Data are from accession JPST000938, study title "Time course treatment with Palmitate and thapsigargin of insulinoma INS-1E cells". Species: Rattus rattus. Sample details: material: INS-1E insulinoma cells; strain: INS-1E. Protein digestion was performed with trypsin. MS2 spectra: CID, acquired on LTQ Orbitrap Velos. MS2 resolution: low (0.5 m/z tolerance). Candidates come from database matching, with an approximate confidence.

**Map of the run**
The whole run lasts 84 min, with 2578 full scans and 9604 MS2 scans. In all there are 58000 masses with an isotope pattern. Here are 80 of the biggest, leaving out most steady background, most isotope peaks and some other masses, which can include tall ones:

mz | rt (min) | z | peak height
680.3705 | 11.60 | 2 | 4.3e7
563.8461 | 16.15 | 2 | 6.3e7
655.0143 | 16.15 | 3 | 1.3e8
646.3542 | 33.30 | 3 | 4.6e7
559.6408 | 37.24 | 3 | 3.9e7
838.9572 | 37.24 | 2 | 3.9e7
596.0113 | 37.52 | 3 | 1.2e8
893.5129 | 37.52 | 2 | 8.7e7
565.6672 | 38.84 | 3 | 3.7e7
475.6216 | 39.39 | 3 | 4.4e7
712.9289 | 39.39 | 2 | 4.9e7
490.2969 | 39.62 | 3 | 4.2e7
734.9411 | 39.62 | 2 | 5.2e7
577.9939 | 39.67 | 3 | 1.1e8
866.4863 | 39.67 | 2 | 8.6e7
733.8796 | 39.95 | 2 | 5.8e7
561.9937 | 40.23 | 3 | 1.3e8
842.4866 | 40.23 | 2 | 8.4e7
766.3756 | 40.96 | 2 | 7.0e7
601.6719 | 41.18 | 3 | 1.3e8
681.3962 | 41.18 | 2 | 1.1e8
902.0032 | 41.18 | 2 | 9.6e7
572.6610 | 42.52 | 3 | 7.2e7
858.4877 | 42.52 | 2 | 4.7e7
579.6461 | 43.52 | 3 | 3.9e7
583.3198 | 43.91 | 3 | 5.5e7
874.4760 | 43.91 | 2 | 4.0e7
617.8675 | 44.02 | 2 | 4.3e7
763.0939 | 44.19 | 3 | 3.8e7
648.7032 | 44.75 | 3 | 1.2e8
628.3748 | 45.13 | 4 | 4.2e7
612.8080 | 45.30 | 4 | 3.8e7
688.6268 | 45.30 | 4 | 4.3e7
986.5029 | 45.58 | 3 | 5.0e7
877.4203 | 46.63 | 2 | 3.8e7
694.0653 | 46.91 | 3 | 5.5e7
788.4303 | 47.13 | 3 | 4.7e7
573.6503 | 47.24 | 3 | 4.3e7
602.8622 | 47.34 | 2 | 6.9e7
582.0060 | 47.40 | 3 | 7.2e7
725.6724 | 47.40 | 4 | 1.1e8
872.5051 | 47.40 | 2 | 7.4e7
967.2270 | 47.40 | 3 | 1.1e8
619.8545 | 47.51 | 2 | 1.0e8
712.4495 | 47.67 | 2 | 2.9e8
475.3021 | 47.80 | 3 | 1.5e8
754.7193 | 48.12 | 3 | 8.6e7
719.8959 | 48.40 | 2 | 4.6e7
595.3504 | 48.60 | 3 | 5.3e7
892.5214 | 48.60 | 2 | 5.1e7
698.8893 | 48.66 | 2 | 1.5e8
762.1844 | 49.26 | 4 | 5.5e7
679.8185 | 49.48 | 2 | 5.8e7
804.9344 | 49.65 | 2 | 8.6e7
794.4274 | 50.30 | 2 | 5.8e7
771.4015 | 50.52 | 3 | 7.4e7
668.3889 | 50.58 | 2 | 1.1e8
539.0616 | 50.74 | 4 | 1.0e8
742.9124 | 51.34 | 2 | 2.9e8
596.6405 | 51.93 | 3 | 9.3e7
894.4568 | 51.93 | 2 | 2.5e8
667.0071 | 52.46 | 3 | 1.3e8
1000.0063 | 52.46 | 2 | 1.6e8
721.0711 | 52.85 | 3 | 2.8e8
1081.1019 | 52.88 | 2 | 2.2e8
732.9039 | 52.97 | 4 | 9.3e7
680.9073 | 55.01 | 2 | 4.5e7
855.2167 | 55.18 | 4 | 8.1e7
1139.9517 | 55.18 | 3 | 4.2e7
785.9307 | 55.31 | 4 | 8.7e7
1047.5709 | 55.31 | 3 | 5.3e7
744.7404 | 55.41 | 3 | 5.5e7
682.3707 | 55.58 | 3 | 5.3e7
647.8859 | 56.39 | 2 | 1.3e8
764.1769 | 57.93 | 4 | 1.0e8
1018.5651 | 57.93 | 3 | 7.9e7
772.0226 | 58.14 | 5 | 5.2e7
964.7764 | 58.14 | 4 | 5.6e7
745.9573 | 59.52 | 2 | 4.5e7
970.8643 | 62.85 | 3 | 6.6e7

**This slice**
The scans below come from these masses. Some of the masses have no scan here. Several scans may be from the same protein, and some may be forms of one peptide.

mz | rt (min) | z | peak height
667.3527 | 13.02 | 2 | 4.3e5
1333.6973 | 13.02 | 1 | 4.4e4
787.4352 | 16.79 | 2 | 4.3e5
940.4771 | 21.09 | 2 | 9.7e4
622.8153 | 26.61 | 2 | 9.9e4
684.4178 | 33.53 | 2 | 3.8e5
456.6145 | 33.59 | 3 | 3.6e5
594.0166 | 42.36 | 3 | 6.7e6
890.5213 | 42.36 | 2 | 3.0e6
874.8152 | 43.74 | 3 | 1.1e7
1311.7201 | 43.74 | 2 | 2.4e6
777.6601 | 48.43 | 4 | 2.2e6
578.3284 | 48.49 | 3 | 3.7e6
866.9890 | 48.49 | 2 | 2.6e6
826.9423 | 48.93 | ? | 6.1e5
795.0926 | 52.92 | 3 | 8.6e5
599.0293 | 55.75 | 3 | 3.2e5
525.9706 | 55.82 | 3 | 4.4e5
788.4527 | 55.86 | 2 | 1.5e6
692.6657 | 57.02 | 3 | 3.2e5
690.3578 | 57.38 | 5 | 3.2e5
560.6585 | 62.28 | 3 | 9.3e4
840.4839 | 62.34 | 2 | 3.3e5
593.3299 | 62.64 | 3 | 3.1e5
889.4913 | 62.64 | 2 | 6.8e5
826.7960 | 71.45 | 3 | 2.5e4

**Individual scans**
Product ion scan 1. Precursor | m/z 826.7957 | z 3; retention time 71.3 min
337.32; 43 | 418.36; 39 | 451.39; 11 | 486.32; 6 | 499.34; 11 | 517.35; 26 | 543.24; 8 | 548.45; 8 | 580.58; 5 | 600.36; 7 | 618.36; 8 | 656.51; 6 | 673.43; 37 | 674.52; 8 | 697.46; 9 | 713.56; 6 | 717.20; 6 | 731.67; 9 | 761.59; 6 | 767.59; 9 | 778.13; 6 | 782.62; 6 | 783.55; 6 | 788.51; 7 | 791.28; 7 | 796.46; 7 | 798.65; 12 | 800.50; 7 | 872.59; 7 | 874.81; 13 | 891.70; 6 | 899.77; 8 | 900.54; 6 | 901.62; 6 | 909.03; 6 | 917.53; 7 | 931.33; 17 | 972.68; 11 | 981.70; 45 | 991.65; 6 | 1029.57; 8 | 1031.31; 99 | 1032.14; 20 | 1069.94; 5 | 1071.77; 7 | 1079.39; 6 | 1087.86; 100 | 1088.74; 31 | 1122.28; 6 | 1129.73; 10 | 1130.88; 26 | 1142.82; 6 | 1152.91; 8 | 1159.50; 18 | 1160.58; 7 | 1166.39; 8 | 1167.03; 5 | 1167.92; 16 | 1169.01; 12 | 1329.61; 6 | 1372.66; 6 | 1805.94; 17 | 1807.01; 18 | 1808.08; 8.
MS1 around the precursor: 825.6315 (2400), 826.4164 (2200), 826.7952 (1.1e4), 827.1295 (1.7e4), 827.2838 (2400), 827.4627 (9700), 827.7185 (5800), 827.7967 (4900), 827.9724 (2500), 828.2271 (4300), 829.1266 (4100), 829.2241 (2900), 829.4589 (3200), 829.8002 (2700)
Matched peaks: 673.43: y6; 337.32: y6^2; 788.51: y7; 917.53: y8; 1159.50: y10; 580.58: y10^2; 874.81: y16^2; 931.33: y17^2; 981.70: y18^2; 1031.31: y19^2; 418.36: b1; 517.35: b2; 618.36: b3; 731.67: b4; 717.20: b11^2; 1805.94: b14; 1152.91: b19^2; 486.32: y4-NH3; 543.24: y5-NH3; 1029.57: y9-NH3; 1372.66: y12-NH3; 499.34: b2-H2O; 600.36: b3-H2O; 713.56: b4-H2O; 800.50: b5-H2O; 1071.77: b8-H2O; 972.68: y18-H2O^2 or b7-H2O; 674.52: y6 13C; 1160.58: y10 13C; 1807.01: b14 13C
Proposed sequence: [iTRAQ8plex]-LVTLSATVTELEEDLGTARR
Estimated probability: 90%
Other contenders: -

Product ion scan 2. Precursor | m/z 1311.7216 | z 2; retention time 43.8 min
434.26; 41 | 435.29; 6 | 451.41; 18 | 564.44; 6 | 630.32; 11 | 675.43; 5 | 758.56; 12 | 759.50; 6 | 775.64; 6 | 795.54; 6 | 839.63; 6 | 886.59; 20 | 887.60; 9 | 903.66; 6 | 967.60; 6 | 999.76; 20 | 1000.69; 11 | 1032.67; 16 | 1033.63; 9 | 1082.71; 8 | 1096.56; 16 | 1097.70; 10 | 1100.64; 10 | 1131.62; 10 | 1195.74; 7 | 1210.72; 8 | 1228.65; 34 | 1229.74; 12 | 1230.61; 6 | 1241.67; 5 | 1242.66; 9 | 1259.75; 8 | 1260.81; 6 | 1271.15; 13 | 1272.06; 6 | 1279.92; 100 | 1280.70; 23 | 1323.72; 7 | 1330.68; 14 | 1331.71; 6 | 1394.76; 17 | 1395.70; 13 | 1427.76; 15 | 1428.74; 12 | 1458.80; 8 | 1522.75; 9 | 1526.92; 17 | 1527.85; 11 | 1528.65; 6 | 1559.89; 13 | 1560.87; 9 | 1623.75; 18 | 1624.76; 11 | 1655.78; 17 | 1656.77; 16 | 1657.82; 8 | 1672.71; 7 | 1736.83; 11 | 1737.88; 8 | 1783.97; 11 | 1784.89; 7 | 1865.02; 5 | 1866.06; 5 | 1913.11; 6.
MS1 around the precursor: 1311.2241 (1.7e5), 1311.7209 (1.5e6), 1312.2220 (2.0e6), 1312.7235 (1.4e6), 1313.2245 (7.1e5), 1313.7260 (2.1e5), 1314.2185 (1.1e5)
Matched peaks: 451.41: y1; 564.44: y2; 839.63: y4; 967.60: y5; 1096.56: y6; 1195.74: y7; 1323.72: y8; 1394.76: y9; 1522.75: y10; 1623.75: y11; 1736.83: y12; 1865.02: y13; 434.26: b1; 630.32: b3; 758.56: b4; 886.59: b5; 999.76: b6; 1100.64: b7; 1228.65: b8; 1427.76: b10; 1526.92: b11; 1655.78: b12; 1783.97: b13; 675.43: y3-NH3; 1082.71: b7-H2O; 1210.72: b8-H2O; 1913.11: b14-H2O; 435.29: b1 13C; 759.50: b4 13C; 887.60: b5 13C; 1000.69: b6 13C; 1097.70: y6 13C; 1229.74: b8 13C; 1395.70: y9 13C; 1428.74: b10 13C; 1527.85: b11 13C; 1624.76: y11 13C; 1656.77: b12 13C; 1737.88: y12 13C; 1784.89: b13 13C; 1866.06: y13 13C
Proposed sequence: [iTRAQ8plex]-EPVQQLTQAQVEQM[Oxidation]QLK[iTRAQ8plex]
Estimated probability: 99%
Other contenders: -

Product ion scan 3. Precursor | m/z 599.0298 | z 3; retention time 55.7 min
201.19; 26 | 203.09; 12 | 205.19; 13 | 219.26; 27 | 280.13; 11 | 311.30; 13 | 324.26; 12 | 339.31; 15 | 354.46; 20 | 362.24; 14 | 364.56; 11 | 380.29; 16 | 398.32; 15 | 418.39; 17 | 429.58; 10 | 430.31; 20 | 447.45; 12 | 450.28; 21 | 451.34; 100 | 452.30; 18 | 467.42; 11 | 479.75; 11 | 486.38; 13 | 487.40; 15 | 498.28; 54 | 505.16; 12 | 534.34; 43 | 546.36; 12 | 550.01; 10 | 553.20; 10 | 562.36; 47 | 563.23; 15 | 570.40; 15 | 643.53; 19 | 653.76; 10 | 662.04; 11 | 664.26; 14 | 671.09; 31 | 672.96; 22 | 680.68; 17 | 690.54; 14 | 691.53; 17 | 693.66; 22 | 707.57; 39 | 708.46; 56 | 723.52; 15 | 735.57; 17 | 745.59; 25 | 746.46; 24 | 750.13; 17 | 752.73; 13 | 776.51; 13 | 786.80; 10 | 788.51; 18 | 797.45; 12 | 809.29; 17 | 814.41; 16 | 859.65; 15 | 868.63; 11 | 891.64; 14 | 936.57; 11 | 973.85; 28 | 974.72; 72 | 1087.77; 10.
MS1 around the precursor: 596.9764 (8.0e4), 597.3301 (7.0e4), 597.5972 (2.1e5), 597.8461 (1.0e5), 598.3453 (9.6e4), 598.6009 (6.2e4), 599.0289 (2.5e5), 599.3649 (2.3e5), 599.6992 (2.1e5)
Matched peaks: 451.34: y1; 708.46: y3; 936.57: y5; 418.39: b1; 546.36: b2; 859.65: b5; 430.31: b5^2; 974.72: b6; 1087.77: b7; 672.96: b9^2; 562.36: y2-H2O; 452.30: y1 13C; 563.23: y2-H2O 13C
Proposed sequence: [iTRAQ8plex]-IQSLLDIQEK[iTRAQ8plex]
Estimated probability: 90%
Other contenders: -

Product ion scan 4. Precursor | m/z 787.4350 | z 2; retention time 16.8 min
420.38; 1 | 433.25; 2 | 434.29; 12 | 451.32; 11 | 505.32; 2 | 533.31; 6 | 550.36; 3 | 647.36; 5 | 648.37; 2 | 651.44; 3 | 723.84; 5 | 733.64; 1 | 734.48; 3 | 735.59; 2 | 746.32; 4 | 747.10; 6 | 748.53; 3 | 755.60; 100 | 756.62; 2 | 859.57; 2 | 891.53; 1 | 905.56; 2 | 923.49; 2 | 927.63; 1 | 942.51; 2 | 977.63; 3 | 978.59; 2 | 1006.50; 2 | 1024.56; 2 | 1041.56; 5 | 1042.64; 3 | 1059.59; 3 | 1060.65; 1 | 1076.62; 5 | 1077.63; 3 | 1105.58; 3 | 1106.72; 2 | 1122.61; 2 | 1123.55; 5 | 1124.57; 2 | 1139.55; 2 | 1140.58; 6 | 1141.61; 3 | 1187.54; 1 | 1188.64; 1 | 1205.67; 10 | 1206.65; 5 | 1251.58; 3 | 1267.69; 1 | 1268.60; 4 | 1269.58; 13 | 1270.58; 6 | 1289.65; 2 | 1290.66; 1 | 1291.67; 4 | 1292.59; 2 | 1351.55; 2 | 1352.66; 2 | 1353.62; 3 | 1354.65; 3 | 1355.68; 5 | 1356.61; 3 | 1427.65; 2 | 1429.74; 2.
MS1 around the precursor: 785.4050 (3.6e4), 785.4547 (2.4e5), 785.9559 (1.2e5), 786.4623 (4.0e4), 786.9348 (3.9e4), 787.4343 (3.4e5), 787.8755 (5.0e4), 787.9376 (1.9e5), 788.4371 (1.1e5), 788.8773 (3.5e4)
Matched peaks: 451.32: y1; 550.36: y2; 651.44: y3; 1041.56: y6; 1140.58: y7; 434.29: b1; 647.36: b3; 923.49: b5; 1105.58: b7-H2O; 648.37: b3 13C; 1042.64: y6 13C; 1106.72: b7-H2O 13C; 1141.61: y7 13C
Proposed sequence: [iTRAQ8plex]-EVNEM[Oxidation]TVK[iTRAQ8plex]
Estimated probability: 99%
Other contenders: -

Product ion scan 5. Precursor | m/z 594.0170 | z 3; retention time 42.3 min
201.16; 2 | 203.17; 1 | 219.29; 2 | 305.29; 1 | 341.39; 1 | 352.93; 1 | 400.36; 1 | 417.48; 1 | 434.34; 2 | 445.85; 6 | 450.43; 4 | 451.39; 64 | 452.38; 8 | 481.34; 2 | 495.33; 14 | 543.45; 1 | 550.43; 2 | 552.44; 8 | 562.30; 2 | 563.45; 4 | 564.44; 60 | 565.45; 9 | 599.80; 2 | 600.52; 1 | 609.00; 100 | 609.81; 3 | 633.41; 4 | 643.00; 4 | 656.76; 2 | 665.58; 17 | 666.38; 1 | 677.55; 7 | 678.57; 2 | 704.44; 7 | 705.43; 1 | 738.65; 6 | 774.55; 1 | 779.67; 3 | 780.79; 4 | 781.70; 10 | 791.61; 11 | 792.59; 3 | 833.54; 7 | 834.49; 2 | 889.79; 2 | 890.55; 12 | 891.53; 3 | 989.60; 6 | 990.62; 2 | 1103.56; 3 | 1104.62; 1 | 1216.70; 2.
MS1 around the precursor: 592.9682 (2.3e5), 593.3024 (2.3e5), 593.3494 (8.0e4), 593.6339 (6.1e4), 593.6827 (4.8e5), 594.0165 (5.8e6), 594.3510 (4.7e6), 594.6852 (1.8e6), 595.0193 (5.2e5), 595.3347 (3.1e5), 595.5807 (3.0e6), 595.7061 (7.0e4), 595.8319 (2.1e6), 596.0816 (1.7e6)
Matched peaks: 451.39: y1; 564.44: y2; 677.55: y3; 791.61: y4; 633.41: b3; 704.44: b4; 833.54: b5; 890.55: b6; 989.60: b7; 495.33: b7^2; 1103.56: b8; 552.44: b8^2; 1216.70: b9; 609.00: b9^2; 665.58: b10^2; 452.38: y1 13C; 565.45: y2 13C; 678.57: y3 13C; 705.43: b4 13C; 792.59: y4 13C; 834.49: b5 13C; 891.53: b6 13C; 990.62: b7 13C; 1104.62: b8 13C
Proposed sequence: [iTRAQ8plex]-EQAAEGVNLIK[iTRAQ8plex]
Estimated probability: 99%
Other contenders: -

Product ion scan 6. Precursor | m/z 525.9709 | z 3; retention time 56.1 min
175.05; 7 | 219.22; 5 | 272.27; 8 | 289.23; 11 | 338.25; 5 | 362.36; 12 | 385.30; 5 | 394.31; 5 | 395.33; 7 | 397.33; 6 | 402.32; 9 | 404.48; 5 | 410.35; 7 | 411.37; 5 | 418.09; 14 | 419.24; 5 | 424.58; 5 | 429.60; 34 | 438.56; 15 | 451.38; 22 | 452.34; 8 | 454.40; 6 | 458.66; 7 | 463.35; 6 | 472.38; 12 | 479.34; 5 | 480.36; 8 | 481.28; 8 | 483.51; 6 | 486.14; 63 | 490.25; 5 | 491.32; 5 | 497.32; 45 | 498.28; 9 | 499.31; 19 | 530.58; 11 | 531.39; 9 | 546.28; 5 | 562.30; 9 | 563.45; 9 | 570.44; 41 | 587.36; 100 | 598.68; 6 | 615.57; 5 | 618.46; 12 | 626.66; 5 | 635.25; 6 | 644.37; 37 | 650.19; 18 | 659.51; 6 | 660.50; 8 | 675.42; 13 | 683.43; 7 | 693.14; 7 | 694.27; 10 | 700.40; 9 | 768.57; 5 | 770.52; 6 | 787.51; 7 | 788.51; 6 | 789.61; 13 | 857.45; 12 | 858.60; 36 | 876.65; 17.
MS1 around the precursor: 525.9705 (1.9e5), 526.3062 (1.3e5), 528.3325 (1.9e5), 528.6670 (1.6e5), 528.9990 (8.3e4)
Matched peaks: 175.05: y1; 289.23: y2; 402.32: y3; 587.36: y5; 700.40: y6; 787.51: y7; 394.31: y7^2; 660.50: b3; 789.61: b4; 876.65: b5; 644.37: b9^2; 499.31: y4-NH3; 858.60: b5-H2O
Proposed sequence: [iTRAQ8plex]-LLEESIANLNR
Estimated probability: 99%
Other contenders: -

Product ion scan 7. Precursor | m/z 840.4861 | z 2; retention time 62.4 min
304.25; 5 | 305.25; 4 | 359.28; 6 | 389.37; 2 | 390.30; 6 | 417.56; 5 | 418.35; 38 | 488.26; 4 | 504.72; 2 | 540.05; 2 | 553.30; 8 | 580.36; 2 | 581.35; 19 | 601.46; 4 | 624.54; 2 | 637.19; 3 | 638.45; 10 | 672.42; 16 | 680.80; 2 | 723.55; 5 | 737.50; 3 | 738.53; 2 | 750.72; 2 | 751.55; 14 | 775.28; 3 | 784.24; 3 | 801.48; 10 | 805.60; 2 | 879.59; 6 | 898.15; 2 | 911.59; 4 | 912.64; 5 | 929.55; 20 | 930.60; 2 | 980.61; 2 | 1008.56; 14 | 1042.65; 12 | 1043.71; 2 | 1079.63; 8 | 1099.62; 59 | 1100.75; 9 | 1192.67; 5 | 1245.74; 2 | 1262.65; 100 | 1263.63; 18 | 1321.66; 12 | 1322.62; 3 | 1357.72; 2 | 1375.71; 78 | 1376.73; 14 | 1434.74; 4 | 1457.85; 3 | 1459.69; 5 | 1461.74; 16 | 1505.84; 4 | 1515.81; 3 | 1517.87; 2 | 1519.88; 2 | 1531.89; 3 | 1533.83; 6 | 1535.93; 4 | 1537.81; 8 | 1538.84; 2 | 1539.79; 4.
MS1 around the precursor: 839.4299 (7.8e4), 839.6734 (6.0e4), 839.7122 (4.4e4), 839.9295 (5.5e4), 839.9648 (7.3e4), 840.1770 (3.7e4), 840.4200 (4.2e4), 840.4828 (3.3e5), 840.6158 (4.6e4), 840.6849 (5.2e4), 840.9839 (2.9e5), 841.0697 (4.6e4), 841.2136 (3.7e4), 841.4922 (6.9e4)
Matched peaks: 359.28: y3; 488.26: y4; 601.46: y5; 672.42: y6; 801.48: y7; 929.55: y8; 1042.65: y9; 1099.62: y10; 1262.65: y11; 418.35: b1; 581.35: b2; 638.45: b3; 751.55: b4; 879.59: b5; 1008.56: b6; 1079.63: b7; 1192.67: b8; 1321.66: b9; 1434.74: b10; 1505.84: b11; 911.59: y8-H2O; 912.64: y8-NH3; 1245.74: y11-NH3; 390.30: a1; 553.30: a2; 723.55: a4; 980.61: a6; 930.60: y8 13C; 1043.71: y9 13C; 1100.75: y10 13C; 1263.63: y11 13C; 1322.62: b9 13C
Proposed sequence: [iTRAQ8plex]-LYGLQEALEIAR
Estimated probability: 99%
Other contenders: -

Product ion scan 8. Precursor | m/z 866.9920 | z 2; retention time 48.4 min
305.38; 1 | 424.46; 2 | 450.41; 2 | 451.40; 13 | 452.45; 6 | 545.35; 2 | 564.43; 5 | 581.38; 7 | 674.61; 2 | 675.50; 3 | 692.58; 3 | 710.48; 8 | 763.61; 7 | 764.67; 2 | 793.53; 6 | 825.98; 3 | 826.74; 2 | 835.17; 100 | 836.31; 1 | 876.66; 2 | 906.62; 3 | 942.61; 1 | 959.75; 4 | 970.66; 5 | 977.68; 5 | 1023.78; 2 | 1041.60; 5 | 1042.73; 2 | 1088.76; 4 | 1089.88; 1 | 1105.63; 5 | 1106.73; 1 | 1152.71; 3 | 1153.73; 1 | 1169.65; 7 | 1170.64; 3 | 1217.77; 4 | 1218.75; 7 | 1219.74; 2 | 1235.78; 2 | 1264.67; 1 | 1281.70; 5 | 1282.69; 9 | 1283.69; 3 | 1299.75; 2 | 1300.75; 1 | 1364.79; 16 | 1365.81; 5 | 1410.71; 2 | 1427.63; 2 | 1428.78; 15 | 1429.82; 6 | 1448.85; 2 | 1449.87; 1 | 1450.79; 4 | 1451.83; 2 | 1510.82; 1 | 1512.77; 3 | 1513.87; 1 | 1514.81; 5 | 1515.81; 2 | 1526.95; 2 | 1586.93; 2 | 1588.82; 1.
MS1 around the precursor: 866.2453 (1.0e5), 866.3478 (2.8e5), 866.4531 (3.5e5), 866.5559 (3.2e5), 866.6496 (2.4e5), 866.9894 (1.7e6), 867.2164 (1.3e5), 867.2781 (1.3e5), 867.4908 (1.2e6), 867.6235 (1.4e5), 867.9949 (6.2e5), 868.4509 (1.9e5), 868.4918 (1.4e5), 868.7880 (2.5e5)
Matched peaks: 451.40: y1; 564.43: y2; 692.58: y3; 763.61: y4; 1281.70: y8; 581.38: b2; 710.48: b3; 970.66: b5; 1041.60: b6; 1169.65: b7; 1282.69: b8; 675.50: y3-NH3; 764.67: y4 13C; 1042.73: b6 13C; 1170.64: b7 13C; 1283.69: b8 13C
Proposed sequence: [iTRAQ8plex]-FEEM[Oxidation]IAQIK[iTRAQ8plex]
Estimated probability: 99%
Other contenders: -

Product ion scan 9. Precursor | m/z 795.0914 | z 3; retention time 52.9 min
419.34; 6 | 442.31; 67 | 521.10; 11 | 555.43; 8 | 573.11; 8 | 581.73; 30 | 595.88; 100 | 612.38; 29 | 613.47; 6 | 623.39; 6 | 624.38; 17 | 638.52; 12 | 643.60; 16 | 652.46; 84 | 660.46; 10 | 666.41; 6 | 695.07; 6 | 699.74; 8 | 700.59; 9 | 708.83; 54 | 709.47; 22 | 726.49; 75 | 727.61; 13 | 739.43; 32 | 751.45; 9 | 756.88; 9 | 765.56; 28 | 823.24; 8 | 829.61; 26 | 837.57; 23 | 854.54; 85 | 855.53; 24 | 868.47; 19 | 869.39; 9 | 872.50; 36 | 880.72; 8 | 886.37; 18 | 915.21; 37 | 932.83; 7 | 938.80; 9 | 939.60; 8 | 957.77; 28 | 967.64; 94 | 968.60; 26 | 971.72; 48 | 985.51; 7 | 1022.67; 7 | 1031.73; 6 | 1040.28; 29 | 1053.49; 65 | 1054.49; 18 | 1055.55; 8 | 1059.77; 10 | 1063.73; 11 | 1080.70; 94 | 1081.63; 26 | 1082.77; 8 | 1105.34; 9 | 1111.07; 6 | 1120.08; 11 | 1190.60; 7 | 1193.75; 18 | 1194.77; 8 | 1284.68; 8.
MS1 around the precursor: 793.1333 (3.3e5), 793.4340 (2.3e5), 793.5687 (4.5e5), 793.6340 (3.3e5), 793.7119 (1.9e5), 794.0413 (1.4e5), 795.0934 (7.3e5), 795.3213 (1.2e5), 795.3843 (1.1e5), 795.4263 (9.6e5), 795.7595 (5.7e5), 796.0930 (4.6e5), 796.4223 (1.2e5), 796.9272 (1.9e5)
Matched peaks: 442.31: y4; 555.43: y5; 612.38: y6; 726.49: y7; 854.54: y8; 967.64: y9; 1080.70: y10; 1193.75: y11; 823.24: y15^2; 880.72: y16^2; 624.38: b3; 739.43: b4; 868.47: b5; 1053.49: b7; 1190.60: b8; 595.88: b8^2; 652.46: b9^2; 708.83: b10^2; 765.56: b11^2; 829.61: b12^2; 886.37: b13^2; 915.21: b14^2; 971.72: b15^2; 1105.34: b18^2; 1063.73: y10-NH3; 643.60: b9-H2O^2; 613.47: y6 13C; 727.61: y7 13C; 855.53: y8 13C; 869.39: b5 13C; 968.60: y9 13C; 1054.49: b7 13C; 1081.63: y10 13C; 1194.77: y11 13C
Proposed sequence: [iTRAQ8plex]-GFDDEANHLLLQNGLPAVR
Estimated probability: 99%
Other contenders: -

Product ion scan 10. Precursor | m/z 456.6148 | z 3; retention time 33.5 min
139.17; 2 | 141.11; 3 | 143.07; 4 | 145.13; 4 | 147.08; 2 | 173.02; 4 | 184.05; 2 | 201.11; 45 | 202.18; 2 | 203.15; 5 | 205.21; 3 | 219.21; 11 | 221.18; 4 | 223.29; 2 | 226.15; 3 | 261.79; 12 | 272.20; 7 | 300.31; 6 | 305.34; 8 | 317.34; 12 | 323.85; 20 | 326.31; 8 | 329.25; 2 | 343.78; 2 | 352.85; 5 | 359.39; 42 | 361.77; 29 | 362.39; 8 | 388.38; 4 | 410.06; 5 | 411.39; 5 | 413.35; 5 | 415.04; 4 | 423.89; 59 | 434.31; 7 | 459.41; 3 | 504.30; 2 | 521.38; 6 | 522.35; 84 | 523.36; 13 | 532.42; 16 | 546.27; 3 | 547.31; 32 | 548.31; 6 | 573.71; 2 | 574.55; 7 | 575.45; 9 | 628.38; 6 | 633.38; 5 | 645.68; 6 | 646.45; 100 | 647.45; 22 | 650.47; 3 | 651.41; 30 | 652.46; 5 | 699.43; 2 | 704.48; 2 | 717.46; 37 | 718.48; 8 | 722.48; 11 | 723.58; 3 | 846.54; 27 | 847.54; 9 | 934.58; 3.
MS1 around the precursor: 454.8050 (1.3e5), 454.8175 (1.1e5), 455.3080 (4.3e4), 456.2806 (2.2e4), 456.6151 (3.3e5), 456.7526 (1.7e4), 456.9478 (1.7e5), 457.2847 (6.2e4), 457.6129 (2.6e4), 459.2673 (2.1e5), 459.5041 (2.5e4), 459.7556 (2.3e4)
Matched peaks: 226.15: y1^2; 522.35: y2; 261.79: y2^2; 651.41: y3; 326.31: y3^2; 722.48: y4; 361.77: y4^2; 411.39: y5^2; 934.58: y6; 547.31: b2; 646.45: b3; 323.85: b3^2; 717.46: b4; 359.39: b4^2; 846.54: b5; 423.89: b5^2; 633.38: y3-H2O; 704.48: y4-H2O; 628.38: b3-H2O; 699.43: b4-H2O; 523.36: y2 13C; 548.31: b2 13C; 647.45: b3 13C; 652.46: y3 13C; 718.48: b4 13C; 723.58: y4 13C; 847.54: b5 13C
Proposed sequence: [iTRAQ8plex]-ELVAEAK[iTRAQ8plex]
Estimated probability: 99%
Other contenders: -

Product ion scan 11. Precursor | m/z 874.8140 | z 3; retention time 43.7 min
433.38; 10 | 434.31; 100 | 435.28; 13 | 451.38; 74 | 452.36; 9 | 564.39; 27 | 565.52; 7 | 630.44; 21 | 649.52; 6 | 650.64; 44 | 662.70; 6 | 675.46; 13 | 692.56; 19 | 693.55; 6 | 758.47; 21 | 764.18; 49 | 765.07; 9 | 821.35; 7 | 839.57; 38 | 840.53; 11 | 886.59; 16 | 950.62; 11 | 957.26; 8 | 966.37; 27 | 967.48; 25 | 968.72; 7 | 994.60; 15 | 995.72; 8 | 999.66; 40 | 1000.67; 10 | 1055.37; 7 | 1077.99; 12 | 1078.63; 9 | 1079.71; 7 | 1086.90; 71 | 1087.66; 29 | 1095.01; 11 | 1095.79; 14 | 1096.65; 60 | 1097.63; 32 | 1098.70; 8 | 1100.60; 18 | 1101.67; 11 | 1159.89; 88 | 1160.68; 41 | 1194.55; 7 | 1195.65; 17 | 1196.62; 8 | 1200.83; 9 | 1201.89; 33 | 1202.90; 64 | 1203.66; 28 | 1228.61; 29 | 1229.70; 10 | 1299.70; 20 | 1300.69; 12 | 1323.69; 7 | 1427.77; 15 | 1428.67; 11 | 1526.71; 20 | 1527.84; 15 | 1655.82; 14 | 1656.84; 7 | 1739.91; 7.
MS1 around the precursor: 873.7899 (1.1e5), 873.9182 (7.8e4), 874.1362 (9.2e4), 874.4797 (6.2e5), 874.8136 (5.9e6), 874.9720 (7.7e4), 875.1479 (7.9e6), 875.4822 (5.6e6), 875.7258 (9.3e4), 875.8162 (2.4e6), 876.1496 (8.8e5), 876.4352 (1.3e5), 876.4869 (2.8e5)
Same neutral mass as scan 2, in a different charge state and at about the same time. Recurring here: scan 2's b10, b12, y1, y2, y4, y6, y7 and y8.
Matched peaks: 451.38: y1; 564.39: y2; 692.56: y3; 839.57: y4; 1096.65: y6; 1195.65: y7; 1323.69: y8; 662.70: y8^2; 1095.01: y16^2; 434.31: b1; 630.44: b3; 758.47: b4; 886.59: b5; 999.66: b6; 1100.60: b7; 1228.61: b8; 1299.70: b9; 650.64: b9^2; 1427.77: b10; 764.18: b11^2; 1655.82: b12; 966.37: b14^2; 1086.90: b16^2; 433.38: y1-H2O; 675.46: y3-NH3; 950.62: y5-NH3; 1078.63: y6-H2O; 957.26: b14-H2O^2; 435.28: b1 13C; 452.36: y1 13C; 565.52: y2 13C; 693.55: y3 13C; 840.53: y4 13C; 1000.67: b6 13C; 1079.71: y6-H2O 13C; 1097.63: y6 13C; 1101.67: b7 13C; 1196.62: y7 13C; 1229.70: b8 13C; 1300.69: b9 13C; 1428.67: b10 13C; 1656.84: b12 13C
Proposed sequence: [iTRAQ8plex]-EPVQQLTQAQVEQM[Oxidation]QLK[iTRAQ8plex]
Estimated probability: 99%
Other contenders: -

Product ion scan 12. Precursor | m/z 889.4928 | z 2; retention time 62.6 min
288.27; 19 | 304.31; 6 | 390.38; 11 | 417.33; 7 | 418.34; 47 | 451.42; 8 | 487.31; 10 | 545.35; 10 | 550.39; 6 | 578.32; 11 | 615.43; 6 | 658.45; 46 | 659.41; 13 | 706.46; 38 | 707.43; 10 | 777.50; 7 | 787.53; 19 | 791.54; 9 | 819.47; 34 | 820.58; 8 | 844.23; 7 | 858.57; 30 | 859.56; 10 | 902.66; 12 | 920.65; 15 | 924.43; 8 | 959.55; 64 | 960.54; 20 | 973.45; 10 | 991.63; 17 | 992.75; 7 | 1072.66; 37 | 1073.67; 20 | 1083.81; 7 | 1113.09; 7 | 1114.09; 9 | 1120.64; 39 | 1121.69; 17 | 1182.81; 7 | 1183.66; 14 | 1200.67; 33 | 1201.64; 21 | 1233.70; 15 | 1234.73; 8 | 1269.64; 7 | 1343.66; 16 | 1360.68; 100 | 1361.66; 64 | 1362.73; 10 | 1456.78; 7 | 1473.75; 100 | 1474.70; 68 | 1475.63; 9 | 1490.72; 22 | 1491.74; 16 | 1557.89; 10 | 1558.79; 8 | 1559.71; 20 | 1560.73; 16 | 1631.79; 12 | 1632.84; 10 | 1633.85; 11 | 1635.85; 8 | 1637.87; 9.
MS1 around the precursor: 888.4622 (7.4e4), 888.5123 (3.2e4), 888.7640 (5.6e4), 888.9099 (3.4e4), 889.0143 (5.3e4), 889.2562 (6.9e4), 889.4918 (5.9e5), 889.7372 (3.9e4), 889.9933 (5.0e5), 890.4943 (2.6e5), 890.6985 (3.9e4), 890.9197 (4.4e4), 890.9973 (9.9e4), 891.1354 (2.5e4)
Matched peaks: 288.27: y2; 417.33: y3; 545.35: y4; 658.45: y5; 787.53: y6; 858.57: y7; 959.55: y8; 1072.66: y9; 1200.67: y10; 1360.68: y11; 418.34: b1; 578.32: b2; 706.46: b3; 819.47: b4; 920.65: b5; 991.63: b6; 1120.64: b7; 1233.70: b8; 1490.72: b10; 1182.81: y10-H2O; 1183.66: y10-NH3; 1343.66: y11-NH3; 902.66: b5-H2O; 1473.75: b10-NH3; 390.38: a1; 550.39: a2; 791.54: a4; 659.41: y5 13C; 707.43: b3 13C; 820.58: b4 13C; 859.56: y7 13C; 960.54: y8 13C; 992.75: b6 13C; 1073.67: y9 13C; 1121.69: b7 13C; 1201.64: y10 13C; 1234.73: b8 13C; 1361.66: y11 13C; 1474.70: b10-NH3 13C; 1491.74: b10 13C
Proposed sequence: [iTRAQ8plex]-LC[Carbamidomethyl]QLTAELQELR
Estimated probability: 99%
Other contenders: -

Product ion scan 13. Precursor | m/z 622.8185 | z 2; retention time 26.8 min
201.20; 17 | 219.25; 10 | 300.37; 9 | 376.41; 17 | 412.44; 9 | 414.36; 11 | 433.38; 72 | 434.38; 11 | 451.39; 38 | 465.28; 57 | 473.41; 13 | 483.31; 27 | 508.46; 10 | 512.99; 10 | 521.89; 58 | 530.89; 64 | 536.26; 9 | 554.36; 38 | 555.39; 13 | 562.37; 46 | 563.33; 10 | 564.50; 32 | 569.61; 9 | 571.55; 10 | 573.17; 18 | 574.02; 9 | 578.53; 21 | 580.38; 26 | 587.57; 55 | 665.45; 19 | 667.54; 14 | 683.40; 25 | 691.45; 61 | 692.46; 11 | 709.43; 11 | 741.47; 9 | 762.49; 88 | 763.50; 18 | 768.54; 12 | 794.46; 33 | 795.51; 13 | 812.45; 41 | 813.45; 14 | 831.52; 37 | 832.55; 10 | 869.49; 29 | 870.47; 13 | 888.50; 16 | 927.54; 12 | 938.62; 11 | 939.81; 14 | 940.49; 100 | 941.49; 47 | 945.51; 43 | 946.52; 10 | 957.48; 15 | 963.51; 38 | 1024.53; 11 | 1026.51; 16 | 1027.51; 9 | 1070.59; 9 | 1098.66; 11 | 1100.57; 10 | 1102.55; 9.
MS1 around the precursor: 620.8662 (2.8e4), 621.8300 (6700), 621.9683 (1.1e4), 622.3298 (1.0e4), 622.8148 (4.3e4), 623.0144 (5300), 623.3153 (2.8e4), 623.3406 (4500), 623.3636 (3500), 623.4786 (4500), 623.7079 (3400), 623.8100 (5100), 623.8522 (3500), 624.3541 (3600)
Matched peaks: 451.39: y3; 580.38: y4; 709.43: y5; 869.49: y6; 376.41: b1; 536.26: b2; 665.45: b3; 794.46: b4; 957.48: b5; 1070.59: b6; 433.38: y3-H2O; 508.46: a2; 434.38: y3-H2O 13C; 795.51: b4 13C; 870.47: y6 13C
Proposed sequence: [iTRAQ8plex]-AC[Carbamidomethyl]EEYLR
Estimated probability: 90%
Other contenders: -

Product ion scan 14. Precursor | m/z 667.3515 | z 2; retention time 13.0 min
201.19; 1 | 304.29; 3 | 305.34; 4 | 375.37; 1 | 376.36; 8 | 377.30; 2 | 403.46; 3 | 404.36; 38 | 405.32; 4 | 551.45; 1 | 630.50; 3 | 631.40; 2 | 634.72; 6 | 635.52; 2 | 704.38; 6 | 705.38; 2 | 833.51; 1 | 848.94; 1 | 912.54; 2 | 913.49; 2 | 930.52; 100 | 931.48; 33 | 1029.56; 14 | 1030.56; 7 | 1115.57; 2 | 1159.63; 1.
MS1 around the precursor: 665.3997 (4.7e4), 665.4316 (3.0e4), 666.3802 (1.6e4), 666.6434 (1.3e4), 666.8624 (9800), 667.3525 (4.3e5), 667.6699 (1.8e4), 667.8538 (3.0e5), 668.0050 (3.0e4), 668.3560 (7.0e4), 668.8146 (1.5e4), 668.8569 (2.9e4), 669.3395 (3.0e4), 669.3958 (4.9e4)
Matched peaks: 304.29: y2; 375.37: y3; 704.38: y7; 930.52: y9; 404.36: b1; 630.50: b3; 1159.63: b9; 912.54: y9-H2O; 376.36: a1; 405.32: b1 13C; 631.40: b3 13C; 705.38: y7 13C; 931.48: y9 13C
Proposed sequence: [iTRAQ8plex]-VPEGNSAAER
Estimated probability: 99%
Other contenders: -

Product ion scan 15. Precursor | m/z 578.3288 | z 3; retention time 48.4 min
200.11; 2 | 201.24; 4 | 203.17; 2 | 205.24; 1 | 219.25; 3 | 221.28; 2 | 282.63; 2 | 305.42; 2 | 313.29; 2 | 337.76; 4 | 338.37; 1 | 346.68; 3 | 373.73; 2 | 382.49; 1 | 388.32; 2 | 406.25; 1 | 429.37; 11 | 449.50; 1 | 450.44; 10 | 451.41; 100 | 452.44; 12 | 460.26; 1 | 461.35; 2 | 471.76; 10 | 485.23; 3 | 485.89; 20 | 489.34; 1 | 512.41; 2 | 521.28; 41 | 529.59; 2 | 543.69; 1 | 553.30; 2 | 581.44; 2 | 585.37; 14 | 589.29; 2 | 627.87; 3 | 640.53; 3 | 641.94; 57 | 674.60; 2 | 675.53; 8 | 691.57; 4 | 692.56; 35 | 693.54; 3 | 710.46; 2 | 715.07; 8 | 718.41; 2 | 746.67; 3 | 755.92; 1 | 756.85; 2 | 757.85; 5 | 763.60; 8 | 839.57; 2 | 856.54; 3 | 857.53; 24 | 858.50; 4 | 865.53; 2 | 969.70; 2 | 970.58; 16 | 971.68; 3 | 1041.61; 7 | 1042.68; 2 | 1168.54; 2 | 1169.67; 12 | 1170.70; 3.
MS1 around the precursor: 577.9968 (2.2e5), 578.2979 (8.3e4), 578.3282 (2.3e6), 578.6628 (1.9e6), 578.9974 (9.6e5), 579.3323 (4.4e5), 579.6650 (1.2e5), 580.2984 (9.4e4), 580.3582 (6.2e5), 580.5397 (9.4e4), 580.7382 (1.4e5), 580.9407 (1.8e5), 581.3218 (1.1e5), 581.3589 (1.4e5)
The same neutral mass as scan 8, at another charge and at about the same time. Recurring here: that scan's b2, b3, b5, b6, b7, y1, y3 and y4.
Matched peaks: 451.41: y1; 692.56: y3; 763.60: y4; 581.44: b2; 710.46: b3; 857.53: b4; 429.37: b4^2; 970.58: b5; 485.89: b5^2; 1041.61: b6; 521.28: b6^2; 1169.67: b7; 585.37: b7^2; 675.53: y3-NH3; 693.54: y3 13C; 858.50: b4 13C; 971.68: b5 13C; 1042.68: b6 13C; 1170.70: b7 13C
Proposed sequence: [iTRAQ8plex]-FEEM[Oxidation]IAQIK[iTRAQ8plex]
Estimated probability: 99%
Other contenders: -

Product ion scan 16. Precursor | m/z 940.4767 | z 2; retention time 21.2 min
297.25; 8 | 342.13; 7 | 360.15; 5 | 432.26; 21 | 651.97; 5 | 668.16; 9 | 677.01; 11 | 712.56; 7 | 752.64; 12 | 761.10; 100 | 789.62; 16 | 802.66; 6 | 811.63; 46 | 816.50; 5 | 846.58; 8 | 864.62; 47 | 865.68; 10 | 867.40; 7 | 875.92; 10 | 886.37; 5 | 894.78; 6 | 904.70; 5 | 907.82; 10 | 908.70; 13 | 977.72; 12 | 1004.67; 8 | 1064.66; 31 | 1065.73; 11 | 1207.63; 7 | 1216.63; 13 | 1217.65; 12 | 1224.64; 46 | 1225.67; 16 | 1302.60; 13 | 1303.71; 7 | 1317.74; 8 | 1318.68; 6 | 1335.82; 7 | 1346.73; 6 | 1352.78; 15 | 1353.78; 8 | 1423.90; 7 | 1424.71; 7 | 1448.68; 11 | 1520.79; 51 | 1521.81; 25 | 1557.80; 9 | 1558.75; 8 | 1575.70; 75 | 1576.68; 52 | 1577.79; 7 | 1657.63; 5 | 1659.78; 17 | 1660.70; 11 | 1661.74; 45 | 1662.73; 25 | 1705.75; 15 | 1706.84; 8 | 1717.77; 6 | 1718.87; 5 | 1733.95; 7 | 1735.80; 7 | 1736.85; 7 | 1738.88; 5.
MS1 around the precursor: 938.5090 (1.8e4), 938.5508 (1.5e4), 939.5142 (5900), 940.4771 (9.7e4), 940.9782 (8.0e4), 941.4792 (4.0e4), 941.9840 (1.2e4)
Matched peaks: 432.26: y3; 864.62: y4; 977.72: y5; 1064.66: y6; 1224.64: y7; 1352.78: y8; 677.01: y8^2; 1423.90: y9; 712.56: y9^2; 1520.79: y10; 761.10: y10^2; 811.63: y11^2; 875.92: y12^2; 360.15: b3; 816.50: b7; 1448.68: b10; 1705.75: b12; 846.58: y4-H2O; 1207.63: y7-NH3; 1335.82: y8-NH3; 668.16: y8-H2O^2; 1733.95: y12-NH3; 342.13: b3-H2O; 886.37: b8-NH3; 865.68: y4 13C; 1065.73: y6 13C; 1225.67: y7 13C; 1353.78: y8 13C; 1424.71: y9 13C; 1521.81: y10 13C; 1706.84: b12 13C
Proposed sequence: [Acetyl]-SETPAQC[Carbamidomethyl]SIK[iTRAQ8plex]QER
Estimated probability: 99%
Other contenders: -

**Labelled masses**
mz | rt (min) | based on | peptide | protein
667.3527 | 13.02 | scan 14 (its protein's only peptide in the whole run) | [iTRAQ8plex]-VPEGNSAAER | Ogfod3 (rests on one peptide)
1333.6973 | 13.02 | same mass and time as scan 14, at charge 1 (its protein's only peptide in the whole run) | [iTRAQ8plex]-VPEGNSAAER | Ogfod3 (rests on one peptide)
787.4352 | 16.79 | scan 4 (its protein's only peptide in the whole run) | [iTRAQ8plex]-EVNEM[Oxidation]TVK[iTRAQ8plex] | Aldh1l2 (rests on one peptide)
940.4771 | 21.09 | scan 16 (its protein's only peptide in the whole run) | [Acetyl]-SETPAQC[Carbamidomethyl]SIK[iTRAQ8plex]QER | Etv6 (rests on one peptide)
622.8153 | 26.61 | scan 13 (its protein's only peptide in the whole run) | [iTRAQ8plex]-AC[Carbamidomethyl]EEYLR | Mroh1 (rests on one peptide)
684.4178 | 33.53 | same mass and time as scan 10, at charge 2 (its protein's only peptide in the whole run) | [iTRAQ8plex]-ELVAEAK[iTRAQ8plex] | Stk10 (rests on one peptide)
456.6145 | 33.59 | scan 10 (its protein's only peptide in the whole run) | [iTRAQ8plex]-ELVAEAK[iTRAQ8plex] | Stk10 (rests on one peptide)
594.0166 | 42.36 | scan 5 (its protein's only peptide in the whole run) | [iTRAQ8plex]-EQAAEGVNLIK[iTRAQ8plex] | Mrps22 (rests on one peptide)
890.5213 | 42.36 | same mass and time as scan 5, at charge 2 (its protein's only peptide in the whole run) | [iTRAQ8plex]-EQAAEGVNLIK[iTRAQ8plex] | Mrps22 (rests on one peptide)
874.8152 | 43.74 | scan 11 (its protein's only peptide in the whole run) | [iTRAQ8plex]-EPVQQLTQAQVEQM[Oxidation]QLK[iTRAQ8plex] | Srm (rests on one peptide)
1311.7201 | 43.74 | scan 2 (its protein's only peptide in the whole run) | [iTRAQ8plex]-EPVQQLTQAQVEQM[Oxidation]QLK[iTRAQ8plex] | Srm (rests on one peptide)
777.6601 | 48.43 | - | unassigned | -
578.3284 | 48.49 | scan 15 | [iTRAQ8plex]-FEEM[Oxidation]IAQIK[iTRAQ8plex] | Cct5
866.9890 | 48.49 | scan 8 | [iTRAQ8plex]-FEEM[Oxidation]IAQIK[iTRAQ8plex] | Cct5
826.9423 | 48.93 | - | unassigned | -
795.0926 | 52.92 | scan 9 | [iTRAQ8plex]-GFDDEANHLLLQNGLPAVR | Cct5
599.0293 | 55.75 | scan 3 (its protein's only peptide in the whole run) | [iTRAQ8plex]-IQSLLDIQEK[iTRAQ8plex] | Usp7 (rests on one peptide)
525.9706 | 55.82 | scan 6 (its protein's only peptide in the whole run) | [iTRAQ8plex]-LLEESIANLNR | Nr3c1 (rests on one peptide)
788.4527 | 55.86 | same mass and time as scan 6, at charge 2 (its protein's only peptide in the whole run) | [iTRAQ8plex]-LLEESIANLNR | Nr3c1 (rests on one peptide)
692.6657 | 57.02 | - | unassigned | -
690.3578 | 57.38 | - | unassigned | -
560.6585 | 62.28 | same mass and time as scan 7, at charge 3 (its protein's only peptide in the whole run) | [iTRAQ8plex]-LYGLQEALEIAR | Tcf20 (rests on one peptide)
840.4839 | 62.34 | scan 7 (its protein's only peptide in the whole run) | [iTRAQ8plex]-LYGLQEALEIAR | Tcf20 (rests on one peptide)
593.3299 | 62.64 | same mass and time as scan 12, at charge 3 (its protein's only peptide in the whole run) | [iTRAQ8plex]-LC[Carbamidomethyl]QLTAELQELR | Spc24 (rests on one peptide)
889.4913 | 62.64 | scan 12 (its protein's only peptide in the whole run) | [iTRAQ8plex]-LC[Carbamidomethyl]QLTAELQELR | Spc24 (rests on one peptide)
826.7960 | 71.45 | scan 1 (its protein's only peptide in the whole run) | [iTRAQ8plex]-LVTLSATVTELEEDLGTARR | Ppfia4 (rests on one peptide)

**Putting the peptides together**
- Scans 8, 9 and 15: 2 peptides of T-complex protein 1 subunit epsilon (Cct5, Q68FQ0, Rattus norvegicus). These scans cover residues 285-293 and 305-323 of its 541 residues.